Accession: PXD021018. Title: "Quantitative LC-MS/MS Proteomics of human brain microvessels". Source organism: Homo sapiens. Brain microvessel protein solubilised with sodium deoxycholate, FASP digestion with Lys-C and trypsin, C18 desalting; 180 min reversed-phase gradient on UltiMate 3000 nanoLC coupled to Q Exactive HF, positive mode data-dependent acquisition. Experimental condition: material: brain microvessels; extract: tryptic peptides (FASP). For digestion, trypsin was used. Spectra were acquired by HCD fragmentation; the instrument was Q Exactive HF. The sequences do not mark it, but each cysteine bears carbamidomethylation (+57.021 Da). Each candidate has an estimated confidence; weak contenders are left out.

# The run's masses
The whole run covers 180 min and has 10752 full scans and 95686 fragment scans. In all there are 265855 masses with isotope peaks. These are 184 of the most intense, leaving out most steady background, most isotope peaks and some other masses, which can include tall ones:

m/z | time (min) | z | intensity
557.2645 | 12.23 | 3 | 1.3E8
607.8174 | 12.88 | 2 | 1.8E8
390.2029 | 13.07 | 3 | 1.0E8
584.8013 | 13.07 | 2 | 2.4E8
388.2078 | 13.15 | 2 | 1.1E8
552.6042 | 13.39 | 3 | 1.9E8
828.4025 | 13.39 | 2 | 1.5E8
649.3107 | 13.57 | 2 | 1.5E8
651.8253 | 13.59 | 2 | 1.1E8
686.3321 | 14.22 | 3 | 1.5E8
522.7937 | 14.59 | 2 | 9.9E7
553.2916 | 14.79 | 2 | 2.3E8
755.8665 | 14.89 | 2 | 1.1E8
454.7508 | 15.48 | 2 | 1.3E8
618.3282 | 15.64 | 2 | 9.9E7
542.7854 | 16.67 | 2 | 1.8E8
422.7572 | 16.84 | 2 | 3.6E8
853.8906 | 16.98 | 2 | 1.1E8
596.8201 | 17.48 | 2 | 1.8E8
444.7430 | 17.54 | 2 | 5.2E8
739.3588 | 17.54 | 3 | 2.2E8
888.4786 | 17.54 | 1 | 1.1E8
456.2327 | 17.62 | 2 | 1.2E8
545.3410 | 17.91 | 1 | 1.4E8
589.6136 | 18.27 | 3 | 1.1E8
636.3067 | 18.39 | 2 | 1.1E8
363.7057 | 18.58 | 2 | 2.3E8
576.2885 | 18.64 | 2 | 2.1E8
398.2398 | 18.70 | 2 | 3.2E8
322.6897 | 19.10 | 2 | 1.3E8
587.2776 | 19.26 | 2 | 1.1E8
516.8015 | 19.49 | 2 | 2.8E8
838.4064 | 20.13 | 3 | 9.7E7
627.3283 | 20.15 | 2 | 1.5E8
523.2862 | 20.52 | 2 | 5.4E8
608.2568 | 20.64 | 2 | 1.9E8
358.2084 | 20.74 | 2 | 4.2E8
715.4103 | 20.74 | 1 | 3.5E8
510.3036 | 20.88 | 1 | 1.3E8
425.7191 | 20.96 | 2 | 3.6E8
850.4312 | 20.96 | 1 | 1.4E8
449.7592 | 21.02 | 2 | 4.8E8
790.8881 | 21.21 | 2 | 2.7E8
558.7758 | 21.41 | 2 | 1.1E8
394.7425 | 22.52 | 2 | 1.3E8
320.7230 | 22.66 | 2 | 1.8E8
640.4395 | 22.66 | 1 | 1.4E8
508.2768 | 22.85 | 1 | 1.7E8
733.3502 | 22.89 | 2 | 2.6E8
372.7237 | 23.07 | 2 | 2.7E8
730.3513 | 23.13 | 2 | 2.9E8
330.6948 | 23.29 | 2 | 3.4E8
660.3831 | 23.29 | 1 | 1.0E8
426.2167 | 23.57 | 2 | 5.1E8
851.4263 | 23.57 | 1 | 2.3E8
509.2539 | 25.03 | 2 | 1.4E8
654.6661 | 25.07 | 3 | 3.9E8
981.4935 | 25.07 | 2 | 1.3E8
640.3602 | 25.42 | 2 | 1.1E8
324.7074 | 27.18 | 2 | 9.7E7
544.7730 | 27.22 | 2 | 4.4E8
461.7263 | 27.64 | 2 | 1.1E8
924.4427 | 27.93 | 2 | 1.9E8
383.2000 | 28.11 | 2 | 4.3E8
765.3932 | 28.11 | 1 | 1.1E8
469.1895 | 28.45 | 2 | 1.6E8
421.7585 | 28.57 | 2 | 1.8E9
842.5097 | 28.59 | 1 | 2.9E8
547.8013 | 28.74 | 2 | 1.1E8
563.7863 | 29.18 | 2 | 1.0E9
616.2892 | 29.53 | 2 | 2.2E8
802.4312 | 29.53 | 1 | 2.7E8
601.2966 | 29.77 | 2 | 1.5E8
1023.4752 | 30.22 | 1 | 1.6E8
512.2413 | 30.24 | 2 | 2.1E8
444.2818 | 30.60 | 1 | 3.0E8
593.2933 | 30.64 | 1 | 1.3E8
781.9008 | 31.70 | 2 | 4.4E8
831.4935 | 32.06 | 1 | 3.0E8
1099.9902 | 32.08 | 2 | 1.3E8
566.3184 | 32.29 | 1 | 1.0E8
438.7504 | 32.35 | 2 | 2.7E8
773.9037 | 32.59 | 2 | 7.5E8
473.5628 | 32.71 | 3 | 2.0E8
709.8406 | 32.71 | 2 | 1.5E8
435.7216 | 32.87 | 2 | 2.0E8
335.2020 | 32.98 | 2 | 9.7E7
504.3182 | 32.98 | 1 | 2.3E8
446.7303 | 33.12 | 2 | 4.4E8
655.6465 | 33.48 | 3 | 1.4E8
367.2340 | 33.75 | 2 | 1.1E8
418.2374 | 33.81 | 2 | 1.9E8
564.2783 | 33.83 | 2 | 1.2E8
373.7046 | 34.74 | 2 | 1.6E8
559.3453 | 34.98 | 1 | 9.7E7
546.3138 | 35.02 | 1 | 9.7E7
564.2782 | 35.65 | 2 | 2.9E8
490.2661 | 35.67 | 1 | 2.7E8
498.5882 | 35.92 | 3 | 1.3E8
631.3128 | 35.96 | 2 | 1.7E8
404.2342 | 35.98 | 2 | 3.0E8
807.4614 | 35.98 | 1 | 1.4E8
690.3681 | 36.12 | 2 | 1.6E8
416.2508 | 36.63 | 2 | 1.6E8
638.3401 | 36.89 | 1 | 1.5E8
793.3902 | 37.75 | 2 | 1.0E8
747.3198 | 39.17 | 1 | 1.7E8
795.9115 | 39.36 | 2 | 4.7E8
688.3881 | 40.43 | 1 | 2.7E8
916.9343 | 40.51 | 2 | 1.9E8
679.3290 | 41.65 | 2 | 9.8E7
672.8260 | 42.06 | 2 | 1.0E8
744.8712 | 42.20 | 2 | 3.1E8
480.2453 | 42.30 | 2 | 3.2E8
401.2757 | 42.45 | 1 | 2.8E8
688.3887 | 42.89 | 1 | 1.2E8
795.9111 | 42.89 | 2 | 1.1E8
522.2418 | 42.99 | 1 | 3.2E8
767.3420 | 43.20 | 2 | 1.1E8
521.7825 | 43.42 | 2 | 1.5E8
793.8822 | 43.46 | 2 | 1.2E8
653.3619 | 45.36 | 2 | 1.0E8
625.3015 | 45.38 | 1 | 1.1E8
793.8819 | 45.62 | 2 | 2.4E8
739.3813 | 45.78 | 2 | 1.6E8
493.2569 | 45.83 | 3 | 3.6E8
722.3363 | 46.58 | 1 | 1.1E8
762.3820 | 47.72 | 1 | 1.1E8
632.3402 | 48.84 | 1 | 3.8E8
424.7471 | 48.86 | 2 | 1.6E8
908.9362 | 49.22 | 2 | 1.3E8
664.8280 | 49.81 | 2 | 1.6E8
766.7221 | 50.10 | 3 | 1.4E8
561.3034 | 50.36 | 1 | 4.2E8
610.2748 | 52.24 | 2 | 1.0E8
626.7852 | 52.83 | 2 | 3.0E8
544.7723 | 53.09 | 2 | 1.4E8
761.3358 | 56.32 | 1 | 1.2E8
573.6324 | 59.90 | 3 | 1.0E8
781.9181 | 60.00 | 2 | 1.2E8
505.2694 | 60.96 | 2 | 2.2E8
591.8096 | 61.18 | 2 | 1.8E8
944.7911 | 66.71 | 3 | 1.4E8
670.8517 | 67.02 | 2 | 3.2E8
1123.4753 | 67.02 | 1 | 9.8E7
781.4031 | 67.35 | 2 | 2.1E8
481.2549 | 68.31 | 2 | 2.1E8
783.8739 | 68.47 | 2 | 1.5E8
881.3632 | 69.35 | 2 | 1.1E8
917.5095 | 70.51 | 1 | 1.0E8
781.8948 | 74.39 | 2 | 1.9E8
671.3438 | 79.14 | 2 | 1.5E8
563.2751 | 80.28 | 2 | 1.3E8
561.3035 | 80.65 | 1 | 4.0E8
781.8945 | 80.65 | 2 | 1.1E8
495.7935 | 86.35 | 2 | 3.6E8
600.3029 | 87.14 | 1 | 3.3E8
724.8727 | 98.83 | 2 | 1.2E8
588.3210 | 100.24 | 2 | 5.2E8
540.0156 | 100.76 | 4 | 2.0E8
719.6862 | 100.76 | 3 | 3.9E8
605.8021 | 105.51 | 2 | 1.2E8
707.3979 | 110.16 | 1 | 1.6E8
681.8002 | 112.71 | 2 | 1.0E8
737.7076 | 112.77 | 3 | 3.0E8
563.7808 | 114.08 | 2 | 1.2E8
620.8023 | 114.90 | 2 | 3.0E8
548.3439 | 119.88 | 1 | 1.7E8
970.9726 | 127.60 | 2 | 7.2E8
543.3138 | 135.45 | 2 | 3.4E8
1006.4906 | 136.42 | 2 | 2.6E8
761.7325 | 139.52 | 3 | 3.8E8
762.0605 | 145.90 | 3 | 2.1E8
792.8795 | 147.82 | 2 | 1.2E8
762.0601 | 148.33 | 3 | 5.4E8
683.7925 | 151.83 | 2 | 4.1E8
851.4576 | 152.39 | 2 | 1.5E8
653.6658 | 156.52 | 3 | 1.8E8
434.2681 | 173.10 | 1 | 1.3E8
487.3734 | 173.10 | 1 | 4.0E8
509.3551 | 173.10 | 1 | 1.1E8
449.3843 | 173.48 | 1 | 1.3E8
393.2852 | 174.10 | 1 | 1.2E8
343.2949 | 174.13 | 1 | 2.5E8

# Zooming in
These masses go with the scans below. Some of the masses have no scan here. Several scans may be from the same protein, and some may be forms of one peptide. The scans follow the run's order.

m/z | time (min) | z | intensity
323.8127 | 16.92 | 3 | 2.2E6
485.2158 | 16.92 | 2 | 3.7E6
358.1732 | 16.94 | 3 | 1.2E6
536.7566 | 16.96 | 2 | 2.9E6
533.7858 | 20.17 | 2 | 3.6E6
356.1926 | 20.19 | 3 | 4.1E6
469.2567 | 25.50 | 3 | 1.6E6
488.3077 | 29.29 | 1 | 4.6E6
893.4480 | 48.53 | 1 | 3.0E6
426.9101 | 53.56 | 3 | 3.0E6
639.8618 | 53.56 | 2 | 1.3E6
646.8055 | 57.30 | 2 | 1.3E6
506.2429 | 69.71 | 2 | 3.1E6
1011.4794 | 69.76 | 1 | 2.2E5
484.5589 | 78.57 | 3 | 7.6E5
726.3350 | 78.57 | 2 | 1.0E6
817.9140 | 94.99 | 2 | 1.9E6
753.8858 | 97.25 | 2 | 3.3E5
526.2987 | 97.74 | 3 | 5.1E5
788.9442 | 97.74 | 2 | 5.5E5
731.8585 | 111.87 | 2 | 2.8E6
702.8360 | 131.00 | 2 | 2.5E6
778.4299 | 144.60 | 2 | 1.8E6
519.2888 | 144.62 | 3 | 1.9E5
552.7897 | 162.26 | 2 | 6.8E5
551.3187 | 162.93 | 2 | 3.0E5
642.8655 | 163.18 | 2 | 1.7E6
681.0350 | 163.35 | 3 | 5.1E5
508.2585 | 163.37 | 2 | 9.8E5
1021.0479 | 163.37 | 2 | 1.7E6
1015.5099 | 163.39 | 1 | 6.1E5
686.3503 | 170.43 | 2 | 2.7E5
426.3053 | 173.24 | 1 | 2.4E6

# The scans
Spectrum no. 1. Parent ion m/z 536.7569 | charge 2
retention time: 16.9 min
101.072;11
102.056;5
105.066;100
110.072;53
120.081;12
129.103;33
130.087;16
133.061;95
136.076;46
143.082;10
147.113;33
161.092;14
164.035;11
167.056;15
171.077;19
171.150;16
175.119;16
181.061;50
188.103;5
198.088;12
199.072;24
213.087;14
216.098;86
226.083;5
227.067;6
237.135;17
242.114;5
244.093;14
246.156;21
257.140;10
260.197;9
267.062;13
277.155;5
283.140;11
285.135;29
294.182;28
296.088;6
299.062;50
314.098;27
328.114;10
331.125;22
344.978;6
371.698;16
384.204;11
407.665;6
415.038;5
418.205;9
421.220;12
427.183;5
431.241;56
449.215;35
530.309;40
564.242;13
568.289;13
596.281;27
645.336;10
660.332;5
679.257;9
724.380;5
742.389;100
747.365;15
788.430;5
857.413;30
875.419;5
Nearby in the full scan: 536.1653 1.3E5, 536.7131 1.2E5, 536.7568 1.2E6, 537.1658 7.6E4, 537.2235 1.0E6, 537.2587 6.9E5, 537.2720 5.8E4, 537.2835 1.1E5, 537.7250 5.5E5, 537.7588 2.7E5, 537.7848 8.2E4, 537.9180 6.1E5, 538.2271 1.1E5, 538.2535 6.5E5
Marked peaks:
mz,ion
147.113,y1
294.182,y2
431.241,y3
530.309,y4
645.336,y5
742.389,y6
371.698,y6 2+
857.413,y7
216.098,b2
331.125,b3
129.103,y1-H2O
130.087,y1-NH3
277.155,y2-NH3
724.380,y6-H2O
198.088,b2-H2O
199.072,b2-NH3
314.098,b3-NH3
188.103,a2
213.087,DP internal
237.135,VH internal
244.093,QD internal
257.140,HF-CO internal
285.135,HF internal
328.114,DPD internal
384.204,VHF internal
427.183,DPDV internal
449.215,PDVH internal
596.281,PDVHF internal
101.072,imm Q
110.072,imm H
120.081,imm F
Interpretation: SQDPDVHFK, probability 99%
From: Clathrin heavy chain 1 (CLTC, Q00610)

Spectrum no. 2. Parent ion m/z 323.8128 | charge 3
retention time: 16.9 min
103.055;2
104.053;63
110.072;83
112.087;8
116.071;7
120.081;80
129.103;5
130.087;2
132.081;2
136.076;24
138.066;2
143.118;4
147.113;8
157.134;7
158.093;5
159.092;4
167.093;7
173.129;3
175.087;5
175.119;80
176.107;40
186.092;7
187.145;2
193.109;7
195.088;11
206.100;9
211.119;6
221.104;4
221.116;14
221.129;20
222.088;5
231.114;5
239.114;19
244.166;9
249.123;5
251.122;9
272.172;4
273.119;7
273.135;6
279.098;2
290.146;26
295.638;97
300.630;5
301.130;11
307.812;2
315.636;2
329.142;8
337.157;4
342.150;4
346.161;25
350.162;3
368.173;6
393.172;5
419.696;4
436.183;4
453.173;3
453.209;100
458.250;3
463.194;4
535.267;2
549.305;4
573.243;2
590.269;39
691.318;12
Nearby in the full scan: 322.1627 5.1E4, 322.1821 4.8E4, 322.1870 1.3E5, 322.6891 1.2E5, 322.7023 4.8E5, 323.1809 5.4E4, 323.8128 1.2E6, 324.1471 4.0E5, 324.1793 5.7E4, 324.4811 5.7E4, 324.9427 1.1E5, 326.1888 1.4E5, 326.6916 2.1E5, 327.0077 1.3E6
Marked peaks:
mz,ion
175.119,y1
290.146,y2
453.209,y3
590.269,y4
295.638,y4 2+
691.318,y5
346.161,y5 2+
419.696,y6 2+
158.093,y1-NH3
273.119,y2-NH3
436.183,y3-NH3
573.243,y4-NH3
337.157,y5-H2O 2+
251.122,a2
211.119,TH-CO internal
221.104,TH-H2O internal
221.129,FT-CO internal
231.114,FT-H2O internal
239.114,TH internal
249.123,FT internal
273.135,HY-CO internal
279.098,YD internal
301.130,HY internal
104.053,imm M
110.072,imm H
112.087,imm R-NH3
120.081,imm F
136.076,imm Y
Interpretation: MFTHYDR, probability 99%
From: Clathrin heavy chain 1 (CLTC, Q00610) (or a close relative)

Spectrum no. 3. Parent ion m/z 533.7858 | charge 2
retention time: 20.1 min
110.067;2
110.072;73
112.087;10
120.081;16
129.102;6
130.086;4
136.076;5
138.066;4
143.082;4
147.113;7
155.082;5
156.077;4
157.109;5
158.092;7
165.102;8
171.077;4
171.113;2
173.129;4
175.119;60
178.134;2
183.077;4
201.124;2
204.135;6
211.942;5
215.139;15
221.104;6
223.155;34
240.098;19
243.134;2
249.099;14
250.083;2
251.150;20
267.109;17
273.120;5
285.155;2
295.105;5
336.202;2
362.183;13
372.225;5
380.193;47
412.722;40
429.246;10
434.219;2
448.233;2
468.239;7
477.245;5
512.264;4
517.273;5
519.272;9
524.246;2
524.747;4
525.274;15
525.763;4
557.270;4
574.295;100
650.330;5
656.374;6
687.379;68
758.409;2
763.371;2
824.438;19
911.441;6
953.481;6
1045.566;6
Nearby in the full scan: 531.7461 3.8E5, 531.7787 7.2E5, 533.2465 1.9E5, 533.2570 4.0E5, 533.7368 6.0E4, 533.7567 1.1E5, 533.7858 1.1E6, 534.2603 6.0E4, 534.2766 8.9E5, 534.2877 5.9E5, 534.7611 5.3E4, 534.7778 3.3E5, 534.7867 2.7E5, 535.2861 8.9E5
Marked peaks:
mz,ion
175.119,y1
517.273,y4
574.295,y5
687.379,y6
824.438,y7
412.722,y7 2+
953.481,y8
477.245,y8 2+
243.134,b2
380.193,b3
157.109,y1-H2O
158.092,y1-NH3
273.120,y2-NH3
557.270,y5-NH3
468.239,y8-H2O 2+
362.183,b3-H2O
215.139,a2
525.274,parent-NH3 2+
171.113,IG internal
223.155,HI-CO internal
249.099,EH-H2O internal
251.150,HI internal
267.109,EH internal
285.155,IGN internal
110.072,imm H
112.087,imm R-NH3
Interpretation: IEHIGNLDR, probability 99%
From: Clathrin heavy chain 1 (CLTC, Q00610) (or a close relative)

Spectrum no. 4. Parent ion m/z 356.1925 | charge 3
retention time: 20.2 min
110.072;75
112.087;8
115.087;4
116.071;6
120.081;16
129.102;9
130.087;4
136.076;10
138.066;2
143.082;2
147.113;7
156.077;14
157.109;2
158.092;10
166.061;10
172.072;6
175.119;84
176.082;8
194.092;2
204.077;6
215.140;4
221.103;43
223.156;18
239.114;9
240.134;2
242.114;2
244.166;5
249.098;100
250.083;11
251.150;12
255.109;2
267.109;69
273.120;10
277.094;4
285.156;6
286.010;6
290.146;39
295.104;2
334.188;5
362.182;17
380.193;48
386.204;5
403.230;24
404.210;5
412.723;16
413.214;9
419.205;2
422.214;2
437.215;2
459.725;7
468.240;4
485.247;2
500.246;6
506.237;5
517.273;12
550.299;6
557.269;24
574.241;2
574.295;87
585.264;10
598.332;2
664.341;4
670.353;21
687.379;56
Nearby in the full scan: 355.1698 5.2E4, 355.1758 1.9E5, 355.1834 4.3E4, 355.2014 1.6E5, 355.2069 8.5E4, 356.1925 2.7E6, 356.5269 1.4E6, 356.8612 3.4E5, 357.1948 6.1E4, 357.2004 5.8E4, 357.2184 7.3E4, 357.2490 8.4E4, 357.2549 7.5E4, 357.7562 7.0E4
Same neutral mass as scan 3, at another charge and at about the same time. Shared peaks include that scan's b3, y1, y4, y5, y6 and y7 2+.
Marked peaks:
mz,ion
175.119,y1
290.146,y2
403.230,y3
517.273,y4
574.295,y5
687.379,y6
412.723,y7 2+
380.193,b3
550.299,b5
664.341,b6
157.109,y1-H2O
158.092,y1-NH3
273.120,y2-NH3
386.204,y3-NH3
500.246,y4-NH3
557.269,y5-NH3
670.353,y6-NH3
404.210,y7-NH3 2+
468.240,y8-H2O 2+
362.182,b3-H2O
215.140,a2
172.072,GN internal
223.156,HI-CO internal
239.114,EH-CO internal
249.098,EH-H2O internal
251.150,HI internal
267.109,EH internal
285.156,IGN internal
422.214,HIGN internal
437.215,EHIG internal
110.072,imm H
112.087,imm R-NH3
Interpretation: IEHIGNLDR, probability 99%
From: Clathrin heavy chain 1 (CLTC, Q00610) (or a close relative)

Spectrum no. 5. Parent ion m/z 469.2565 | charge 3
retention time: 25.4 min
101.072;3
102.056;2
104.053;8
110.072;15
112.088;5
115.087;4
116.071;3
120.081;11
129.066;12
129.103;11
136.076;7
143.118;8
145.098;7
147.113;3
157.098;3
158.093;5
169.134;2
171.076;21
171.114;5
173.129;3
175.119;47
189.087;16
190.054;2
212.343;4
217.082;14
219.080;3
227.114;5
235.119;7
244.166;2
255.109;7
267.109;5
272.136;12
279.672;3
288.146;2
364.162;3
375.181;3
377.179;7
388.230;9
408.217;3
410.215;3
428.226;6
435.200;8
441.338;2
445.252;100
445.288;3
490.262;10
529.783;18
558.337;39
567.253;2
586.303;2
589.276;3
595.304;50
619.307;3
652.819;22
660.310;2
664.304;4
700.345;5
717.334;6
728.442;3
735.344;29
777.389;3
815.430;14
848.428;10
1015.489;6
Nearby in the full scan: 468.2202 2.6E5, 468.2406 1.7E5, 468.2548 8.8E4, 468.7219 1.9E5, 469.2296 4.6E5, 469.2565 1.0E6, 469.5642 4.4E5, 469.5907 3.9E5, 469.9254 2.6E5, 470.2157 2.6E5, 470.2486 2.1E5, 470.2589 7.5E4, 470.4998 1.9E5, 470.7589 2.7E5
Marked peaks:
mz,ion
175.119,y1
388.230,y3
445.252,y4
558.337,y5
279.672,y5 2+
728.442,y7
435.200,b4
735.344,b8
848.428,b9
158.093,y1-NH3
272.136,y2-NH3
428.226,y4-NH3
288.146,b3-H2O
589.276,b6-H2O
660.310,b7-H2O
717.334,b8-H2O
101.072,AG-CO internal
129.066,AG internal
129.103,GV-CO internal
143.118,GI-CO internal
157.098,GV internal
171.114,GI internal
235.119,PH internal
267.109,HE internal
364.162,PHE internal
102.056,imm E
110.072,imm H
112.088,imm R-NH3
Interpretation: APHEATAGIIGVNR, probability 99%
From: Clathrin heavy chain 1 (CLTC, Q00610)

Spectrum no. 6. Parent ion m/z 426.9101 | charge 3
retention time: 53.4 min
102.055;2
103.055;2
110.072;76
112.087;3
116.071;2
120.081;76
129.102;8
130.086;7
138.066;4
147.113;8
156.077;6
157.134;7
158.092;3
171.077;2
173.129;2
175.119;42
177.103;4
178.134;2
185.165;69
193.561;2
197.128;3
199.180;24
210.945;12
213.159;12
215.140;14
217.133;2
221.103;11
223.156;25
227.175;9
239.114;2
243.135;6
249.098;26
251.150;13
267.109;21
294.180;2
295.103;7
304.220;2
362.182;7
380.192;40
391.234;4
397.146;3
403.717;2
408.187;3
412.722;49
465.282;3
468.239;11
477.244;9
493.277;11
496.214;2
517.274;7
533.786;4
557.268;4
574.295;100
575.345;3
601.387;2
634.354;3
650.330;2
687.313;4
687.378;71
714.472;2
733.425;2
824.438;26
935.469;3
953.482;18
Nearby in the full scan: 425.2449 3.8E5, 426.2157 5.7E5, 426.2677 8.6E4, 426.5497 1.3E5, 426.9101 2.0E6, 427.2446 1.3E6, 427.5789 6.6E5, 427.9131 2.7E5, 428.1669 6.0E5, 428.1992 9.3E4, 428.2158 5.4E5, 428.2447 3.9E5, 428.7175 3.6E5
Relative to scan 3, the neutral mass is about 212.15 Da heavier. The peaks in common include that scan's y1, y4, y5, y6, y7, y7 2+, y8 and y8 2+.
Marked peaks:
mz,ion
175.119,y1
517.274,y4
574.295,y5
687.378,y6
824.438,y7
412.722,y7 2+
953.482,y8
477.244,y8 2+
533.786,y9 2+
213.159,b2
158.092,y1-NH3
557.268,y5-NH3
403.717,y7-H2O 2+
935.469,y8-H2O
468.239,y8-H2O 2+
185.165,a2
199.180,LI-CO internal
215.140,IE-CO internal
223.156,HI-CO internal
227.175,LI internal
239.114,EH-CO internal
243.135,IE internal
249.098,EH-H2O internal
251.150,HI internal
267.109,EH internal
362.182,IEH-H2O internal
380.192,IEH internal
493.277,LIEH internal
102.055,imm E
110.072,imm H
112.087,imm R-NH3
Interpretation: VLIEHIGNLDR, probability 99%
From: Clathrin heavy chain 1 (CLTC, Q00610) (or a close relative)

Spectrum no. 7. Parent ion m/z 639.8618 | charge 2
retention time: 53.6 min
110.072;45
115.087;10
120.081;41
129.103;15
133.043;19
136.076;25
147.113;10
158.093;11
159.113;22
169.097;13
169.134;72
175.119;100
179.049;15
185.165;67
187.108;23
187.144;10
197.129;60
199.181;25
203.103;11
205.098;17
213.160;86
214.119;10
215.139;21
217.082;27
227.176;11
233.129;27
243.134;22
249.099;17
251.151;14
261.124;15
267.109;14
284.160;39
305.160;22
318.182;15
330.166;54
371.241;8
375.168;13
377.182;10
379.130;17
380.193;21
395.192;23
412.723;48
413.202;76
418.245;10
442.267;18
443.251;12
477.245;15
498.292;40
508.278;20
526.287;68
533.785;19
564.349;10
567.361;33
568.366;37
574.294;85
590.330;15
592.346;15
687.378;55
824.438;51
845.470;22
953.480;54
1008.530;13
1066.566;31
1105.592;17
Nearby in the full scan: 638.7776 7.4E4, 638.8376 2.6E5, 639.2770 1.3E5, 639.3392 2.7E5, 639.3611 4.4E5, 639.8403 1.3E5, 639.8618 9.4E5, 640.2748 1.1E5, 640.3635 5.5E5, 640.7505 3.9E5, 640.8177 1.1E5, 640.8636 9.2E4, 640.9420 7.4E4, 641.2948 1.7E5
Same neutral mass as scan 6, in a different charge state and at about the same time. Shared peaks include scan 6's y1, y5, y6, y7, y7 2+, y8, y8 2+ and y9 2+.
Marked peaks:
mz,ion
175.119,y1
574.294,y5
687.378,y6
824.438,y7
412.723,y7 2+
953.480,y8
477.245,y8 2+
1066.566,y9
533.785,y9 2+
590.330,y10 2+
213.160,b2
592.346,b5
158.093,y1-NH3
185.165,a2
564.349,a5
380.193,IEH internal
110.072,imm H
Interpretation: VLIEHIGNLDR, probability 99%
From: Clathrin heavy chain 1 (CLTC, Q00610) (or a close relative)

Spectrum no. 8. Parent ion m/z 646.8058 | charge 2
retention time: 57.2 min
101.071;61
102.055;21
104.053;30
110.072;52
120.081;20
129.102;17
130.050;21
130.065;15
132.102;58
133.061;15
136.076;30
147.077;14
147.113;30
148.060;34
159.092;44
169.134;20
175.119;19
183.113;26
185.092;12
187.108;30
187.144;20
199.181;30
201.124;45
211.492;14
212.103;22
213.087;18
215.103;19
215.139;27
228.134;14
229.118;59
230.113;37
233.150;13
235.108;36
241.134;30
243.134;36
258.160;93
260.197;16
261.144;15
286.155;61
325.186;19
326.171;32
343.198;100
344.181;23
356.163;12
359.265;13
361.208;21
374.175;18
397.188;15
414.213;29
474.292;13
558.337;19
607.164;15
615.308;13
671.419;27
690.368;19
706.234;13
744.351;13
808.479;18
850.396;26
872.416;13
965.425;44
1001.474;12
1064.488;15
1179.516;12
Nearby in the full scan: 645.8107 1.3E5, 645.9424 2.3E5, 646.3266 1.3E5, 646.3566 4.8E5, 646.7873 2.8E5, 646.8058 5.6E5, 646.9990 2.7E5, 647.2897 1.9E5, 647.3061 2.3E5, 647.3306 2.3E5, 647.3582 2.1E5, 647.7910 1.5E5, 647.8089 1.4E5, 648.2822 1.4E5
Marked peaks:
mz,ion
147.113,y1
260.197,y2
359.265,y3
474.292,y4
690.368,y6
850.396,y7
965.425,y8
1064.488,y9
1179.516,y10
229.118,b2
129.102,y1-H2O
201.124,a2
102.055,imm E
Interpretation: LDVDCSEDVIK, probability 99%
From: Clathrin heavy chain 1 (CLTC, Q00610)

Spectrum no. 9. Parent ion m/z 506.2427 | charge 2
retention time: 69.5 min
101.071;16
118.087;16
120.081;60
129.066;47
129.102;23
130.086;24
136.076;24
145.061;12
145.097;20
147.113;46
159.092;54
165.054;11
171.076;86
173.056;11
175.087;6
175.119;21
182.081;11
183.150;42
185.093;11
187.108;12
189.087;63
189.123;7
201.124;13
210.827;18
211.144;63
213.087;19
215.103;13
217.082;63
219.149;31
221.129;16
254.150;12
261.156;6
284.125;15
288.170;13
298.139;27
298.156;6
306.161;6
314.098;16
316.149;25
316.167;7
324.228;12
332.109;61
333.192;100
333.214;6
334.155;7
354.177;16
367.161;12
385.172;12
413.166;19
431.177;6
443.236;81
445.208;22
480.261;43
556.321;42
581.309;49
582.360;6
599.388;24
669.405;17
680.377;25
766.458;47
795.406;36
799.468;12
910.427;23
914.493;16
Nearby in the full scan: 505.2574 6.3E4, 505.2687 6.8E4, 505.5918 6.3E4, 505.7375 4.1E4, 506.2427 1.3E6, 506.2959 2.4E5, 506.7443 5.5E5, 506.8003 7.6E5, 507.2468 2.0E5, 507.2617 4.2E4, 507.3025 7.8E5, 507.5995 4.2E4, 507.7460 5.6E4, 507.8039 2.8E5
Marked peaks:
mz,ion
147.113,y1
333.192,y2
480.261,y3
581.309,y4
680.377,y5
795.406,y6
910.427,y7
217.082,b2
332.109,b3
431.177,b4
129.102,y1-H2O
130.086,y1-NH3
316.167,y2-NH3
314.098,b3-H2O
413.166,b4-H2O
189.087,a2
187.108,DV-CO internal
201.124,VT internal
215.103,DV internal
298.139,DVT-H2O internal
306.161,FW-CO internal
316.149,DVT internal
334.155,FW internal
120.081,imm F
159.092,imm W
Interpretation: TDDVTFWK, probability 99%
From: Clathrin heavy chain 1 (CLTC, Q00610)

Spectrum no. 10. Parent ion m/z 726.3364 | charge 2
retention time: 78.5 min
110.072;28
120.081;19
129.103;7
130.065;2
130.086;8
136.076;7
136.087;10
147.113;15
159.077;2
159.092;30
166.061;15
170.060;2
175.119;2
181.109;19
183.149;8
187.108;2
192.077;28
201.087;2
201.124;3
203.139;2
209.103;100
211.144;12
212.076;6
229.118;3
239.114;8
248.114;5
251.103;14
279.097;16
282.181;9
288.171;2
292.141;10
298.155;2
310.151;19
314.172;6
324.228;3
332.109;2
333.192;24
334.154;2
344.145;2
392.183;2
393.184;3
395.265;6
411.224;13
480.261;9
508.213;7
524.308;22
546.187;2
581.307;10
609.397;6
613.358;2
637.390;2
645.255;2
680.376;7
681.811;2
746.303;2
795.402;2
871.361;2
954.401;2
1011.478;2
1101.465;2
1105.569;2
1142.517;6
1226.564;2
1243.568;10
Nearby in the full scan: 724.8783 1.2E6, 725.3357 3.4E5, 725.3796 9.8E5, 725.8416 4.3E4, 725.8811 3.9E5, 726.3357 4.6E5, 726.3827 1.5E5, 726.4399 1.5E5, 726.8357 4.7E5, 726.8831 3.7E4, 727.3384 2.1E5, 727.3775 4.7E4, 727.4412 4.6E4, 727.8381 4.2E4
Relative to scan 9, this peptide measures about 440.19 Da heavier. The peaks in common include scan 9's y1, y2, y3, y4, y5 and y6. Shifted by that mass: scan 9's b4 to 871.361 (b8 here).
Marked peaks:
mz,ion
147.113,y1
333.192,y2
480.261,y3
581.307,y4
680.376,y5
795.402,y6
1011.478,y8
1142.517,y9
1243.568,y10
209.103,b2
310.151,b3
871.361,b8
129.103,y1-H2O
130.086,y1-NH3
681.811,y11-H2O 2+
292.141,b3-H2O
954.401,b9-H2O
1101.465,b10-H2O
181.109,a2
201.124,VT internal
239.114,HT internal
332.109,TDD internal
334.154,FW internal
110.072,imm H
120.081,imm F
159.092,imm W
Interpretation: AHTMTDDVTFWK, probability 99%
From: Clathrin heavy chain 1 (CLTC, Q00610)

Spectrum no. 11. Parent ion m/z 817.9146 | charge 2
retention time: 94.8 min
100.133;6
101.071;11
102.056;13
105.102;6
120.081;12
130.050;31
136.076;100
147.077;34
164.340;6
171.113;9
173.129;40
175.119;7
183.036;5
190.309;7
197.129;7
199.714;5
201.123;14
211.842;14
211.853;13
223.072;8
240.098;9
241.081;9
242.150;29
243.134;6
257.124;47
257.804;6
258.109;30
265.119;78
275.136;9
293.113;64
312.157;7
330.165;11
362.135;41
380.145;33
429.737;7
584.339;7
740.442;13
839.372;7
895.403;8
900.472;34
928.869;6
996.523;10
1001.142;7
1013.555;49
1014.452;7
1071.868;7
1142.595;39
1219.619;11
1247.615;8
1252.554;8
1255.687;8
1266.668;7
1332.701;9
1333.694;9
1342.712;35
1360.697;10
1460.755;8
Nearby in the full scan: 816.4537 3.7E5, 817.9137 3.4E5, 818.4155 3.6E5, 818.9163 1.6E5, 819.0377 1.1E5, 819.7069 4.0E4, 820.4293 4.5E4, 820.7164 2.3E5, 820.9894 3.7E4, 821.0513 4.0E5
Marked peaks:
mz,ion
147.077,y1
275.136,y2
584.339,y5
740.442,y6
900.472,y7
1013.555,y8
1142.595,y9
1255.687,y10
1342.712,y11
293.113,b2
380.145,b3
1247.615,b10
1360.697,b11
130.050,y1-NH3
257.124,y2-H2O
258.109,y2-NH3
996.523,y8-NH3
362.135,b3-H2O
265.119,a2
1219.619,a10
1332.701,a11
173.129,SL-CO internal
197.129,PV internal
201.123,SL internal
242.150,LQ internal
243.134,LE internal
312.157,ESL-H2O internal
330.165,ESL internal
101.071,imm Q
102.056,imm E
136.076,imm Y
1333.694,a11 13C
Interpretation: YESLELCRPVLQQ, probability 99%
From: Clathrin heavy chain 1 (CLTC, Q00610)

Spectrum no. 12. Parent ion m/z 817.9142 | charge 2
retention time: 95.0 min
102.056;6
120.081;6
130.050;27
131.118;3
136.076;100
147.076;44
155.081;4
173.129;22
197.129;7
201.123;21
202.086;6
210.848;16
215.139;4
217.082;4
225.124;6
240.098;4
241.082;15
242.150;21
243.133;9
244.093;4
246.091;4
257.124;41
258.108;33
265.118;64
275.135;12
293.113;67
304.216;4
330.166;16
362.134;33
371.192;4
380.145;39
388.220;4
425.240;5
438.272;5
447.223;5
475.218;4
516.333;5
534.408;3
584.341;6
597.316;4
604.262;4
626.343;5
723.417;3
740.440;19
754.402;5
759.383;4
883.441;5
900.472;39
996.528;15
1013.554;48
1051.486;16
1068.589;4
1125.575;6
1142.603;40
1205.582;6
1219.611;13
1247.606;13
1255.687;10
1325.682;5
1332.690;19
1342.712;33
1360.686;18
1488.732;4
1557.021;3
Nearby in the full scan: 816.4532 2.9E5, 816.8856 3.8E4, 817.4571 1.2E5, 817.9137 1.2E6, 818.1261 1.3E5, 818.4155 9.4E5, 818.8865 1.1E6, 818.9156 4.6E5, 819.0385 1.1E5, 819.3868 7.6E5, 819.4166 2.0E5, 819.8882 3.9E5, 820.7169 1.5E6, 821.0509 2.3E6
The same precursor as scan 11 and at about the same time. The peaks in common include scan 11's y2, y5, y6, y7, y8, y9, y10 and y11.
Marked peaks:
mz,ion
147.076,y1
275.135,y2
388.220,y3
584.341,y5
740.440,y6
900.472,y7
1013.554,y8
1142.603,y9
1255.687,y10
1342.712,y11
293.113,b2
380.145,b3
1051.486,b8
1247.606,b10
1360.686,b11
130.050,y1-NH3
257.124,y2-H2O
258.108,y2-NH3
371.192,y3-NH3
723.417,y6-NH3
883.441,y7-NH3
996.528,y8-NH3
1125.575,y9-NH3
1325.682,y11-NH3
362.134,b3-H2O
475.218,b4-H2O
604.262,b5-H2O
265.118,a2
1219.611,a10
1332.690,a11
173.129,SL-CO internal
197.129,PV internal
201.123,SL internal
215.139,LE-CO internal
217.082,ES internal
225.124,LE-H2O internal
242.150,LQ internal
243.133,LE internal
330.166,ESL internal
438.272,PVLQ internal
102.056,imm E
136.076,imm Y
Interpretation: YESLELCRPVLQQ, probability 99%
From: Clathrin heavy chain 1 (CLTC, Q00610)

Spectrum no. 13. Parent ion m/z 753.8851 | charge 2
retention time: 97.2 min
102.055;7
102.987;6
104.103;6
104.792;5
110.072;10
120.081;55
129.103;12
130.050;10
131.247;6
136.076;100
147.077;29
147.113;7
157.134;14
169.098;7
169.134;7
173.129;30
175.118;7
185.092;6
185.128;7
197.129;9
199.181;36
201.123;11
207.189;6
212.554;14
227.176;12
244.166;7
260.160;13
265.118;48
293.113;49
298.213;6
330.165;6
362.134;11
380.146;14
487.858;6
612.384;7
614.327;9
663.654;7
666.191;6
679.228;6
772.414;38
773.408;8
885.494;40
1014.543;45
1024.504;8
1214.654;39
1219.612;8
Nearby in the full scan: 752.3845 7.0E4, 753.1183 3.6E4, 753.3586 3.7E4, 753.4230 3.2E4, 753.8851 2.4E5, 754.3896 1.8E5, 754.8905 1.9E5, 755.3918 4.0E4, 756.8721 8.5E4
Against scan 12, the neutral mass is about 128.06 Da lighter. Shared peaks include scan 12's b2, b3 and y1. Moved by the same mass: scan 12's y3 to 260.160 (y2 here), y6 to 612.384 (y5 here), y7 to 772.414 (y6 here), y8 to 885.494 (y7 here), y9 to 1014.543 (y8 here).
Marked peaks:
mz,ion
147.077,y1
260.160,y2
612.384,y5
772.414,y6
885.494,y7
1014.543,y8
1214.654,y10
293.113,b2
380.146,b3
130.050,y1-NH3
362.134,b3-H2O
265.118,a2
169.134,PV-CO internal
173.129,SL-CO internal
197.129,PV internal
201.123,SL internal
330.165,ESL internal
102.055,imm E
136.076,imm Y
Interpretation: YESLELCRPVLQ, probability 99%
From: Clathrin heavy chain 1 (CLTC, Q00610)

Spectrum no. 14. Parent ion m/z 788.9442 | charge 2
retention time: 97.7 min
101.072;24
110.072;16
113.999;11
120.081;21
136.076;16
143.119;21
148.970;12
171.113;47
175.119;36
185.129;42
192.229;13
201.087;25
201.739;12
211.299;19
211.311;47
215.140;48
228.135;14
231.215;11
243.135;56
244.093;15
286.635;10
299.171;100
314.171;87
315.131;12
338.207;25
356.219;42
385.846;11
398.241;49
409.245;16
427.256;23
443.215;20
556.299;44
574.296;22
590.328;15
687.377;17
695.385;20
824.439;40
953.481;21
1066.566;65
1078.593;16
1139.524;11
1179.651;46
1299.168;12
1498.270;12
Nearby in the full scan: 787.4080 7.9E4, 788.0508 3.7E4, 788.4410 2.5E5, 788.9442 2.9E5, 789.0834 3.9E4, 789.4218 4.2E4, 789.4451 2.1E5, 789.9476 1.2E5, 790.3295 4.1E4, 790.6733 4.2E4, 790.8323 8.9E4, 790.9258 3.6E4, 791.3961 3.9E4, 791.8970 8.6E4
Against scan 7, the neutral mass is about 298.16 Da heavier. The peaks in common include scan 7's y1, y5, y6, y7, y8, y9 and y10 2+.
Marked peaks:
mz,ion
175.119,y1
574.296,y5
687.377,y6
824.439,y7
953.481,y8
1066.566,y9
1179.651,y10
590.328,y10 2+
171.113,b2
299.171,b3
398.241,b4
695.385,y12-NH3 2+
143.119,a2
215.140,IE-CO internal
228.135,VQ internal
243.135,IE internal
338.207,LIE-H2O internal
356.219,LIE internal
101.072,imm Q
110.072,imm H
Interpretation: AVQVLIEHIGNLDR, probability 99%
From: Clathrin heavy chain 1 (CLTC, Q00610)

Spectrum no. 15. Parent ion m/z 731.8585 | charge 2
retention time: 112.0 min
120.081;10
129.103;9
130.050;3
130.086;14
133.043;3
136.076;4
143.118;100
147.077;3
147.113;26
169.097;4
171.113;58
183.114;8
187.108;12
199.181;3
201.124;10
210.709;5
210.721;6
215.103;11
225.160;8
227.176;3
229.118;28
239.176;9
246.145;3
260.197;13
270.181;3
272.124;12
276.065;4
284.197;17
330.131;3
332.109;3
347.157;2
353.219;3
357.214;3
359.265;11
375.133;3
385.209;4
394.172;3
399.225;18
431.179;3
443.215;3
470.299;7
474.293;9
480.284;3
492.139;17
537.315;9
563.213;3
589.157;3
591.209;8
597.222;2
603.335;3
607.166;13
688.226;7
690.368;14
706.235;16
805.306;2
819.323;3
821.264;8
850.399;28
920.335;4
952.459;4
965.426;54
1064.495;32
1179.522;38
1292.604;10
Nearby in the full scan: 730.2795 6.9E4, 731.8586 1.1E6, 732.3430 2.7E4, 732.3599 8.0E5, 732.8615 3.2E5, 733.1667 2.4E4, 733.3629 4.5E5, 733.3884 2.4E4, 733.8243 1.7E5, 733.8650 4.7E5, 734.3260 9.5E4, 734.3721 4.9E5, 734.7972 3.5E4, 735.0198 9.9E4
Against scan 8, this peptide measures about 170.11 Da heavier. Shared peaks include that scan's y2, y3, y4, y6, y7, y8, y9 and y10. Moved by the same mass: scan 8's b2 to 399.225 (b4 here).
Marked peaks:
mz,ion
147.113,y1
260.197,y2
359.265,y3
474.293,y4
603.335,y5
690.368,y6
850.399,y7
965.426,y8
1064.495,y9
1179.522,y10
1292.604,y11
171.113,b2
284.197,b3
399.225,b4
129.103,y1-H2O
130.086,y1-NH3
480.284,b5-H2O
143.118,a2
187.108,DV-CO internal
199.181,LL-CO internal
201.124,LD-CO internal
215.103,DV internal
227.176,LL internal
229.118,LD internal
276.065,DC internal
330.131,DVD internal
332.109,SED internal
375.133,VDC internal
431.179,SEDV internal
443.215,LDVD internal
492.139,DCSE internal
133.043,imm C(cam)
Interpretation: GLLDVDCSEDVIK, probability 99%
From: Clathrin heavy chain 1 (CLTC, Q00610)

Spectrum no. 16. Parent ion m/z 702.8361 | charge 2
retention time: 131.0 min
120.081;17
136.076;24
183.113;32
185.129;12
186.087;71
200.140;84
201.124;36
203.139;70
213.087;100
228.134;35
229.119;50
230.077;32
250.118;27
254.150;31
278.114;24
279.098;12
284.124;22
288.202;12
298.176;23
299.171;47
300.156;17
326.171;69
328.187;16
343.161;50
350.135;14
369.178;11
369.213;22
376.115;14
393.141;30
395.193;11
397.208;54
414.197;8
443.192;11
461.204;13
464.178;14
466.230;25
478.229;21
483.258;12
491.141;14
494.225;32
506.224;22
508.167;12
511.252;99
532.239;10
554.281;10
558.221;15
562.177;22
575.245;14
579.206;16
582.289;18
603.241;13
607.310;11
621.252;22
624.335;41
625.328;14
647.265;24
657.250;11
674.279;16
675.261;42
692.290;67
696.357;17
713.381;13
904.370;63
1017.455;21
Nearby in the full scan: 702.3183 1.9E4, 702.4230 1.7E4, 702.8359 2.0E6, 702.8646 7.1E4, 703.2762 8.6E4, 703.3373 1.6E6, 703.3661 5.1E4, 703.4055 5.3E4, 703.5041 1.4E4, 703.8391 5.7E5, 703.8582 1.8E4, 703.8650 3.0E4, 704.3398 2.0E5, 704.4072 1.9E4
Marked peaks:
mz,ion
203.139,y2
713.381,y7
229.119,b2
343.161,b3
506.224,b4
621.252,b5
692.290,b6
904.370,b8
1017.455,b9
185.129,y2-H2O
299.171,y3-H2O
300.156,y3-NH3
696.357,y7-NH3
603.241,b5-H2O
674.279,b6-H2O
675.261,b6-NH3
201.124,a2
478.229,a4
284.124,DAP internal
326.171,PDI internal
350.135,YDA internal
393.141,DNY internal
397.208,APDI internal
414.197,DIAN internal
464.178,NYDA internal
508.167,DNYD internal
511.252,PDIAN internal
624.335,PDIANI internal
136.076,imm Y
Interpretation: LDNYDAPDIANIA, probability 99%
From: Clathrin heavy chain 1 (CLTC, Q00610)

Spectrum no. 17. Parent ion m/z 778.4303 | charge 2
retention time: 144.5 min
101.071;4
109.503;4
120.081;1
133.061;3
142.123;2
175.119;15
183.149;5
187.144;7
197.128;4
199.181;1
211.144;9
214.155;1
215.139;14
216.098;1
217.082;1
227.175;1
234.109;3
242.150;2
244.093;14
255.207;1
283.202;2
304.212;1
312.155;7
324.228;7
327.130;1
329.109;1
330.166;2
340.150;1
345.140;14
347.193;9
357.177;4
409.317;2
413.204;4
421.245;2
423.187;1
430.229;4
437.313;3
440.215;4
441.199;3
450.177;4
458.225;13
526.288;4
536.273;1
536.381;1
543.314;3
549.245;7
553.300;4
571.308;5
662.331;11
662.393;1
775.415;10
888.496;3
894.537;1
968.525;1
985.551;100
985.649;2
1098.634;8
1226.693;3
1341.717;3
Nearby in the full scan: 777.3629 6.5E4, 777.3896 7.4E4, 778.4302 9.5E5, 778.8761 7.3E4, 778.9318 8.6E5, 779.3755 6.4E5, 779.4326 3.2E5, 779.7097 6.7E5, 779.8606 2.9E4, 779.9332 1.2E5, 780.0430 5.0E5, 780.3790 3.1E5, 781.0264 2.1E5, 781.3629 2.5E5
Marked peaks:
mz,ion
175.119,y1
450.177,y3
549.245,y4
662.331,y5
775.415,y6
888.496,y7
985.551,y8
1098.634,y9
1226.693,y10
1341.717,y11
215.139,b2
330.166,b3
458.225,b4
571.308,b5
894.537,b8
968.525,y8-NH3
197.128,b2-H2O
312.155,b3-H2O
440.215,b4-H2O
441.199,b4-NH3
553.300,b5-H2O
187.144,a2
430.229,a4
543.314,a5
183.149,LP-CO internal
199.181,LI-CO internal
211.144,LP internal
214.155,QL-CO internal
216.098,DQ-CO internal
217.082,TD internal
227.175,LI internal
242.150,QL internal
244.093,DQ internal
324.228,LPL internal
327.130,TDQ-H2O internal
345.140,TDQ internal
357.177,DQL internal
437.313,LPLI internal
536.381,PLIIV internal
101.071,imm Q
Interpretation: LTDQLPLIIVCDR, probability 99%
From: Clathrin heavy chain 1 (CLTC, Q00610) (or a close relative)

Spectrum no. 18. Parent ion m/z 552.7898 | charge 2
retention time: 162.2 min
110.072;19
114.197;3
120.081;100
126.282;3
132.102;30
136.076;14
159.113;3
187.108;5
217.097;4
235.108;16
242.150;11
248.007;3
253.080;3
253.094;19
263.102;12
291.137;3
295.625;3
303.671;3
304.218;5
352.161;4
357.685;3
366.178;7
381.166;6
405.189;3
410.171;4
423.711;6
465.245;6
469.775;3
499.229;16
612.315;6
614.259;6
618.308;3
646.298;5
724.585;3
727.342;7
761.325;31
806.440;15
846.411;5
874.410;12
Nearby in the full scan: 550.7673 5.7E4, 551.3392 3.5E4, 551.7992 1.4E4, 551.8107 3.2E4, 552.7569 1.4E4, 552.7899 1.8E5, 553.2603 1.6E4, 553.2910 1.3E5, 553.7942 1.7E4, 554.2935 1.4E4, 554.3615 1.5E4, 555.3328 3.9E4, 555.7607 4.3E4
Marked peaks:
mz,ion
132.102,y1
263.102,b2
410.171,b3
646.298,b5
761.325,b6
381.166,b6 2+
874.410,b7
235.108,a2
846.411,a7
253.094,HD internal
352.161,VHD internal
366.178,HDL internal
465.245,VHDL internal
499.229,DFVH internal
110.072,imm H
120.081,imm F
Interpretation: FDFVHDLVL, probability 98%
From: Clathrin heavy chain 1 (CLTC, Q00610)

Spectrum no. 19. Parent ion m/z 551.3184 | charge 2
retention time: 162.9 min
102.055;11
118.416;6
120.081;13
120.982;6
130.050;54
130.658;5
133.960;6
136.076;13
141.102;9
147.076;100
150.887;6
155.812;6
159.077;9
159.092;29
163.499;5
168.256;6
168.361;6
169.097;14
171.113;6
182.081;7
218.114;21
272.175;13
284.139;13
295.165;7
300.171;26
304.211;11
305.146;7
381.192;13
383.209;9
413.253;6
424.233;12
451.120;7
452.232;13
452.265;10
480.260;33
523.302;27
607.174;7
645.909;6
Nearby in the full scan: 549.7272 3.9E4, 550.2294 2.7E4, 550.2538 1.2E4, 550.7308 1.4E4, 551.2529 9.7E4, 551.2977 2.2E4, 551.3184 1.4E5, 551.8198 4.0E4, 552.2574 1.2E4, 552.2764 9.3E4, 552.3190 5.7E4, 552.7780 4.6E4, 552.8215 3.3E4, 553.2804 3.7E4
Marked peaks:
mz,ion
147.076,y1
218.114,y2
305.146,y3
300.171,b2
413.253,b3
130.050,y1-NH3
272.175,a2
159.077,TG internal
171.113,GI internal
159.092,imm W
Interpretation: WLLLTGISAQ, probability 99%
From: Clathrin heavy chain 1 (CLTC, Q00610)

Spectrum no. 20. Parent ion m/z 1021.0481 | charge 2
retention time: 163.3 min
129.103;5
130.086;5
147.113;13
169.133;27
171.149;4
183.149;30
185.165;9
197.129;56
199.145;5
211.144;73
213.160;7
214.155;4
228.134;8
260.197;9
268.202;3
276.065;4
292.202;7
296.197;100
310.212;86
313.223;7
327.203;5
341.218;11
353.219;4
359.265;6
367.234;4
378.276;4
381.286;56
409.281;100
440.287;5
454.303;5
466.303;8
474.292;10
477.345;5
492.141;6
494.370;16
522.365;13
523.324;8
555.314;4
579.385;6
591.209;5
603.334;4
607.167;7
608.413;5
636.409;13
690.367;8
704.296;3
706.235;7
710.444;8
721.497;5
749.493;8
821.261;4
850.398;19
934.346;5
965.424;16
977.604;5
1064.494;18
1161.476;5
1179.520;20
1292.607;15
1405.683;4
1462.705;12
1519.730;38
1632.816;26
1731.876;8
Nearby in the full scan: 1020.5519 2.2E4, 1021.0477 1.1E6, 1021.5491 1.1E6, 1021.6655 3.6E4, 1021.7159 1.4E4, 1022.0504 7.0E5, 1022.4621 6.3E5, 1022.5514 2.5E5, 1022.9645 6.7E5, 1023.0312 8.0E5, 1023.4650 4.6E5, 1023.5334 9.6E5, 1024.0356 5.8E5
Compared with scan 15, this peptide measures about 578.38 Da heavier. Shared peaks include scan 15's y4, y5, y6, y7, y8, y9, y10 and y11. Shifted by that mass: that scan's b2 to 749.493 (b8 here), b4 to 977.604 (b10 here).
Marked peaks:
mz,ion
147.113,y1
260.197,y2
359.265,y3
474.292,y4
603.334,y5
690.367,y6
850.398,y7
965.424,y8
1064.494,y9
1179.520,y10
1292.607,y11
1405.683,y12
1462.705,y13
1519.730,y14
1632.816,y15
1731.876,y16
211.144,b2
310.212,b3
409.281,b4
522.365,b5
579.385,b6
636.409,b7
749.493,b8
977.604,b10
129.103,y1-H2O
130.086,y1-NH3
292.202,b3-H2O
183.149,a2
381.286,a4
494.370,a5
608.413,a7
721.497,a8
169.133,PV-CO internal
171.149,VV-CO internal
185.165,VI-CO internal
197.129,PV internal
199.145,VV internal
213.160,VI internal
228.134,IGG internal
276.065,DC internal
296.197,PVV internal
327.203,VIGG internal
341.218,IGGL internal
466.303,PVVIG internal
492.141,DCSE internal
523.324,PVVIGG internal
Interpretation: LPVVIGGLLDVDCSEDVIK, probability 99%
From: Clathrin heavy chain 1 (CLTC, Q00610)

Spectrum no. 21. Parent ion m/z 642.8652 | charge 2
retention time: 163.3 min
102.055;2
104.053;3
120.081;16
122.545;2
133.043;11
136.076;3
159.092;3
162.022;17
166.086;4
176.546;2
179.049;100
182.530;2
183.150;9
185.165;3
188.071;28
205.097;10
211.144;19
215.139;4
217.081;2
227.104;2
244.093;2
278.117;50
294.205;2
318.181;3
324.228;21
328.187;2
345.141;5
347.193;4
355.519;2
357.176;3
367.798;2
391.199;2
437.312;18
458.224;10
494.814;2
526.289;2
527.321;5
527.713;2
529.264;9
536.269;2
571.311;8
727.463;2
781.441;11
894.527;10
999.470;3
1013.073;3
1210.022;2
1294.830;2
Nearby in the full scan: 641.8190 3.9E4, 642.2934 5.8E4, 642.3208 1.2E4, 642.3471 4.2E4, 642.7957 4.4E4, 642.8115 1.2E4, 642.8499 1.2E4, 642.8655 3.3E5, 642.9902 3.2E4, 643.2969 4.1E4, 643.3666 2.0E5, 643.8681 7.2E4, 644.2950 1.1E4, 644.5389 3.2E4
Against scan 17, the neutral mass is about 271.13 Da lighter. Shared peaks include that scan's b2, b4, b5 and b8. Shifted by that mass: scan 17's y3 to 179.049 (y1 here), y4 to 278.117 (y2 here), y5 to 391.199 (y3 here).
Marked peaks:
mz,ion
179.049,y1
278.117,y2
391.199,y3
215.139,b2
458.224,b4
571.311,b5
781.441,b7
894.527,b8
183.150,LP-CO internal
211.144,LP internal
217.081,TD internal
244.093,DQ internal
324.228,LPL internal
345.141,TDQ internal
357.176,DQL internal
437.312,LPLI internal
133.043,imm C(cam)
Interpretation: LTDQLPLIIVC, probability 99%
From: Clathrin heavy chain 1 (CLTC, Q00610) (or a close relative)

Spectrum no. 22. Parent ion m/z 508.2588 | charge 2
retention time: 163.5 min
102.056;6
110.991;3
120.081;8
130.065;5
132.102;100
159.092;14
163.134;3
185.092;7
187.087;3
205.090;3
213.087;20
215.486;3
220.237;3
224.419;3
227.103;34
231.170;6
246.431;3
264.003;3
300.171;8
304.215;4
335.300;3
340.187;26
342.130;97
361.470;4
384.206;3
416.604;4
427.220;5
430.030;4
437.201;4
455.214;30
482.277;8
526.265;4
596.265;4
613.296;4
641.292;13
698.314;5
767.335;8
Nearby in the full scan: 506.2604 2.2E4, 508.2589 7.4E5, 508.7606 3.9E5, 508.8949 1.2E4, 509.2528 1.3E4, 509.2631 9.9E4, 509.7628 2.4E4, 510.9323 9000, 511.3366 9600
Marked peaks:
mz,ion
132.102,y1
231.170,y2
213.087,b2
342.130,b3
455.214,b4
641.292,b5
698.314,b6
437.201,b4-H2O
767.335,b7-H2O
185.092,a2
427.220,a4
613.296,a5
227.103,PE internal
300.171,LW internal
340.187,PEL internal
526.265,PELW internal
102.056,imm E
159.092,imm W
Interpretation: DPELWGSVL, probability 99%
From: Clathrin heavy chain 1 (CLTC, Q00610)

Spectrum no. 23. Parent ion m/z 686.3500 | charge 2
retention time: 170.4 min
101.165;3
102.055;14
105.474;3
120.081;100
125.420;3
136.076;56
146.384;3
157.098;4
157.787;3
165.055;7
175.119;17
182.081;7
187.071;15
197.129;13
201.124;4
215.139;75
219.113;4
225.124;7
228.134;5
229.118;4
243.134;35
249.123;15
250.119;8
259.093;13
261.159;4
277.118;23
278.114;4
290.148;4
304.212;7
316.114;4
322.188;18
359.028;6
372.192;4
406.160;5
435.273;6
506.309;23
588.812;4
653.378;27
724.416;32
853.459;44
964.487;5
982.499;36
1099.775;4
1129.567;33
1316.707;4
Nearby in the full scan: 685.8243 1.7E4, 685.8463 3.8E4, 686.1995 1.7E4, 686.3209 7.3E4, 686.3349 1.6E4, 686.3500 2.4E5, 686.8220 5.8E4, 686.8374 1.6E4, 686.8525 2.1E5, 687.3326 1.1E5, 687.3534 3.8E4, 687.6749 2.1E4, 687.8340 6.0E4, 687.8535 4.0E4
Marked peaks:
mz,ion
175.119,y1
322.188,y2
435.273,y3
506.309,y4
653.378,y5
724.416,y6
853.459,y7
982.499,y8
1129.567,y9
243.134,b2
964.487,y8-H2O
225.124,b2-H2O
372.192,b3-H2O
102.055,a1
215.139,a2
219.113,AF internal
249.123,FE-CO internal
259.093,EE internal
261.159,LF internal
277.118,FE internal
290.148,AFA internal
406.160,FEE internal
120.081,imm F
Interpretation: ELFEEAFAIFR, probability 99%
From: Clathrin heavy chain 1 (CLTC, Q00610)

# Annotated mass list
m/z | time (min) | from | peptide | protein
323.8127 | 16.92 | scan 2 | MFTHYDR | CLTC (or a close relative)
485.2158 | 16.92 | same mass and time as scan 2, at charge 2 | MFTHYDR | CLTC (or a close relative)
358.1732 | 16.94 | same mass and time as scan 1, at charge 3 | SQDPDVHFK | CLTC
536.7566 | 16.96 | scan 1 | SQDPDVHFK | CLTC
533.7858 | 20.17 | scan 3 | IEHIGNLDR | CLTC (or a close relative)
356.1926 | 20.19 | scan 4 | IEHIGNLDR | CLTC (or a close relative)
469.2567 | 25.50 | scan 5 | APHEATAGIIGVNR | CLTC
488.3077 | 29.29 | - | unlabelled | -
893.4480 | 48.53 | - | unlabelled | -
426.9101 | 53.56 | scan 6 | VLIEHIGNLDR | CLTC (or a close relative)
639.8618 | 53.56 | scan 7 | VLIEHIGNLDR | CLTC (or a close relative)
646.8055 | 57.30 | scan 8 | LDVDCSEDVIK | CLTC
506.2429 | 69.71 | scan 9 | TDDVTFWK | CLTC
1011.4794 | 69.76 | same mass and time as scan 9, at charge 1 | TDDVTFWK | CLTC
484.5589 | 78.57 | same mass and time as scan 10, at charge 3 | AHTMTDDVTFWK | CLTC
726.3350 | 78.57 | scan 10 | AHTMTDDVTFWK | CLTC
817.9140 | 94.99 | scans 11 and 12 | YESLELCRPVLQQ | CLTC
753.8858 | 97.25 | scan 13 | YESLELCRPVLQ | CLTC
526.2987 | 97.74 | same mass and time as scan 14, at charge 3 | AVQVLIEHIGNLDR | CLTC
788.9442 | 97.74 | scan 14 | AVQVLIEHIGNLDR | CLTC
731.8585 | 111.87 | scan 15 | GLLDVDCSEDVIK | CLTC
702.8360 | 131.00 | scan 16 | LDNYDAPDIANIA | CLTC
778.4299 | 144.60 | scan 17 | LTDQLPLIIVCDR | CLTC (or a close relative)
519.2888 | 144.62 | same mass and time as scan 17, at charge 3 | LTDQLPLIIVCDR | CLTC (or a close relative)
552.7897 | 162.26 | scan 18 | FDFVHDLVL | CLTC
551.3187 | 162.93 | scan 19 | WLLLTGISAQ | CLTC
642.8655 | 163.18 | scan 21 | LTDQLPLIIVC | CLTC (or a close relative)
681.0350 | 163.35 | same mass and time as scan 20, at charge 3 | LPVVIGGLLDVDCSEDVIK | CLTC
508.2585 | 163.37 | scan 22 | DPELWGSVL | CLTC
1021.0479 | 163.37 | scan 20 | LPVVIGGLLDVDCSEDVIK | CLTC
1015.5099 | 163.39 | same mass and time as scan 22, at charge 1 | DPELWGSVL | CLTC
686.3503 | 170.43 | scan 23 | ELFEEAFAIFR | CLTC
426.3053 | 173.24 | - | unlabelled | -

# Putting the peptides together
- Scans 1, 2, 3, 4, 5, 6, 7, 8, 9, 10, 11, 12, 13, 14, 15, 16, 17, 18, 19, 20, 21, 22 and 23: 20 peptides of Clathrin heavy chain 1 (CLTC, Q00610). These scans cover residues 101-112, 164-173, 307-320, 430-442, 604-610, 722-730, 768-789, 812-830, 952-960, 1047-1059, 1063-1073 and 1081-1094 of its 1675 residues. 5 of the peptides could also come from a close relative.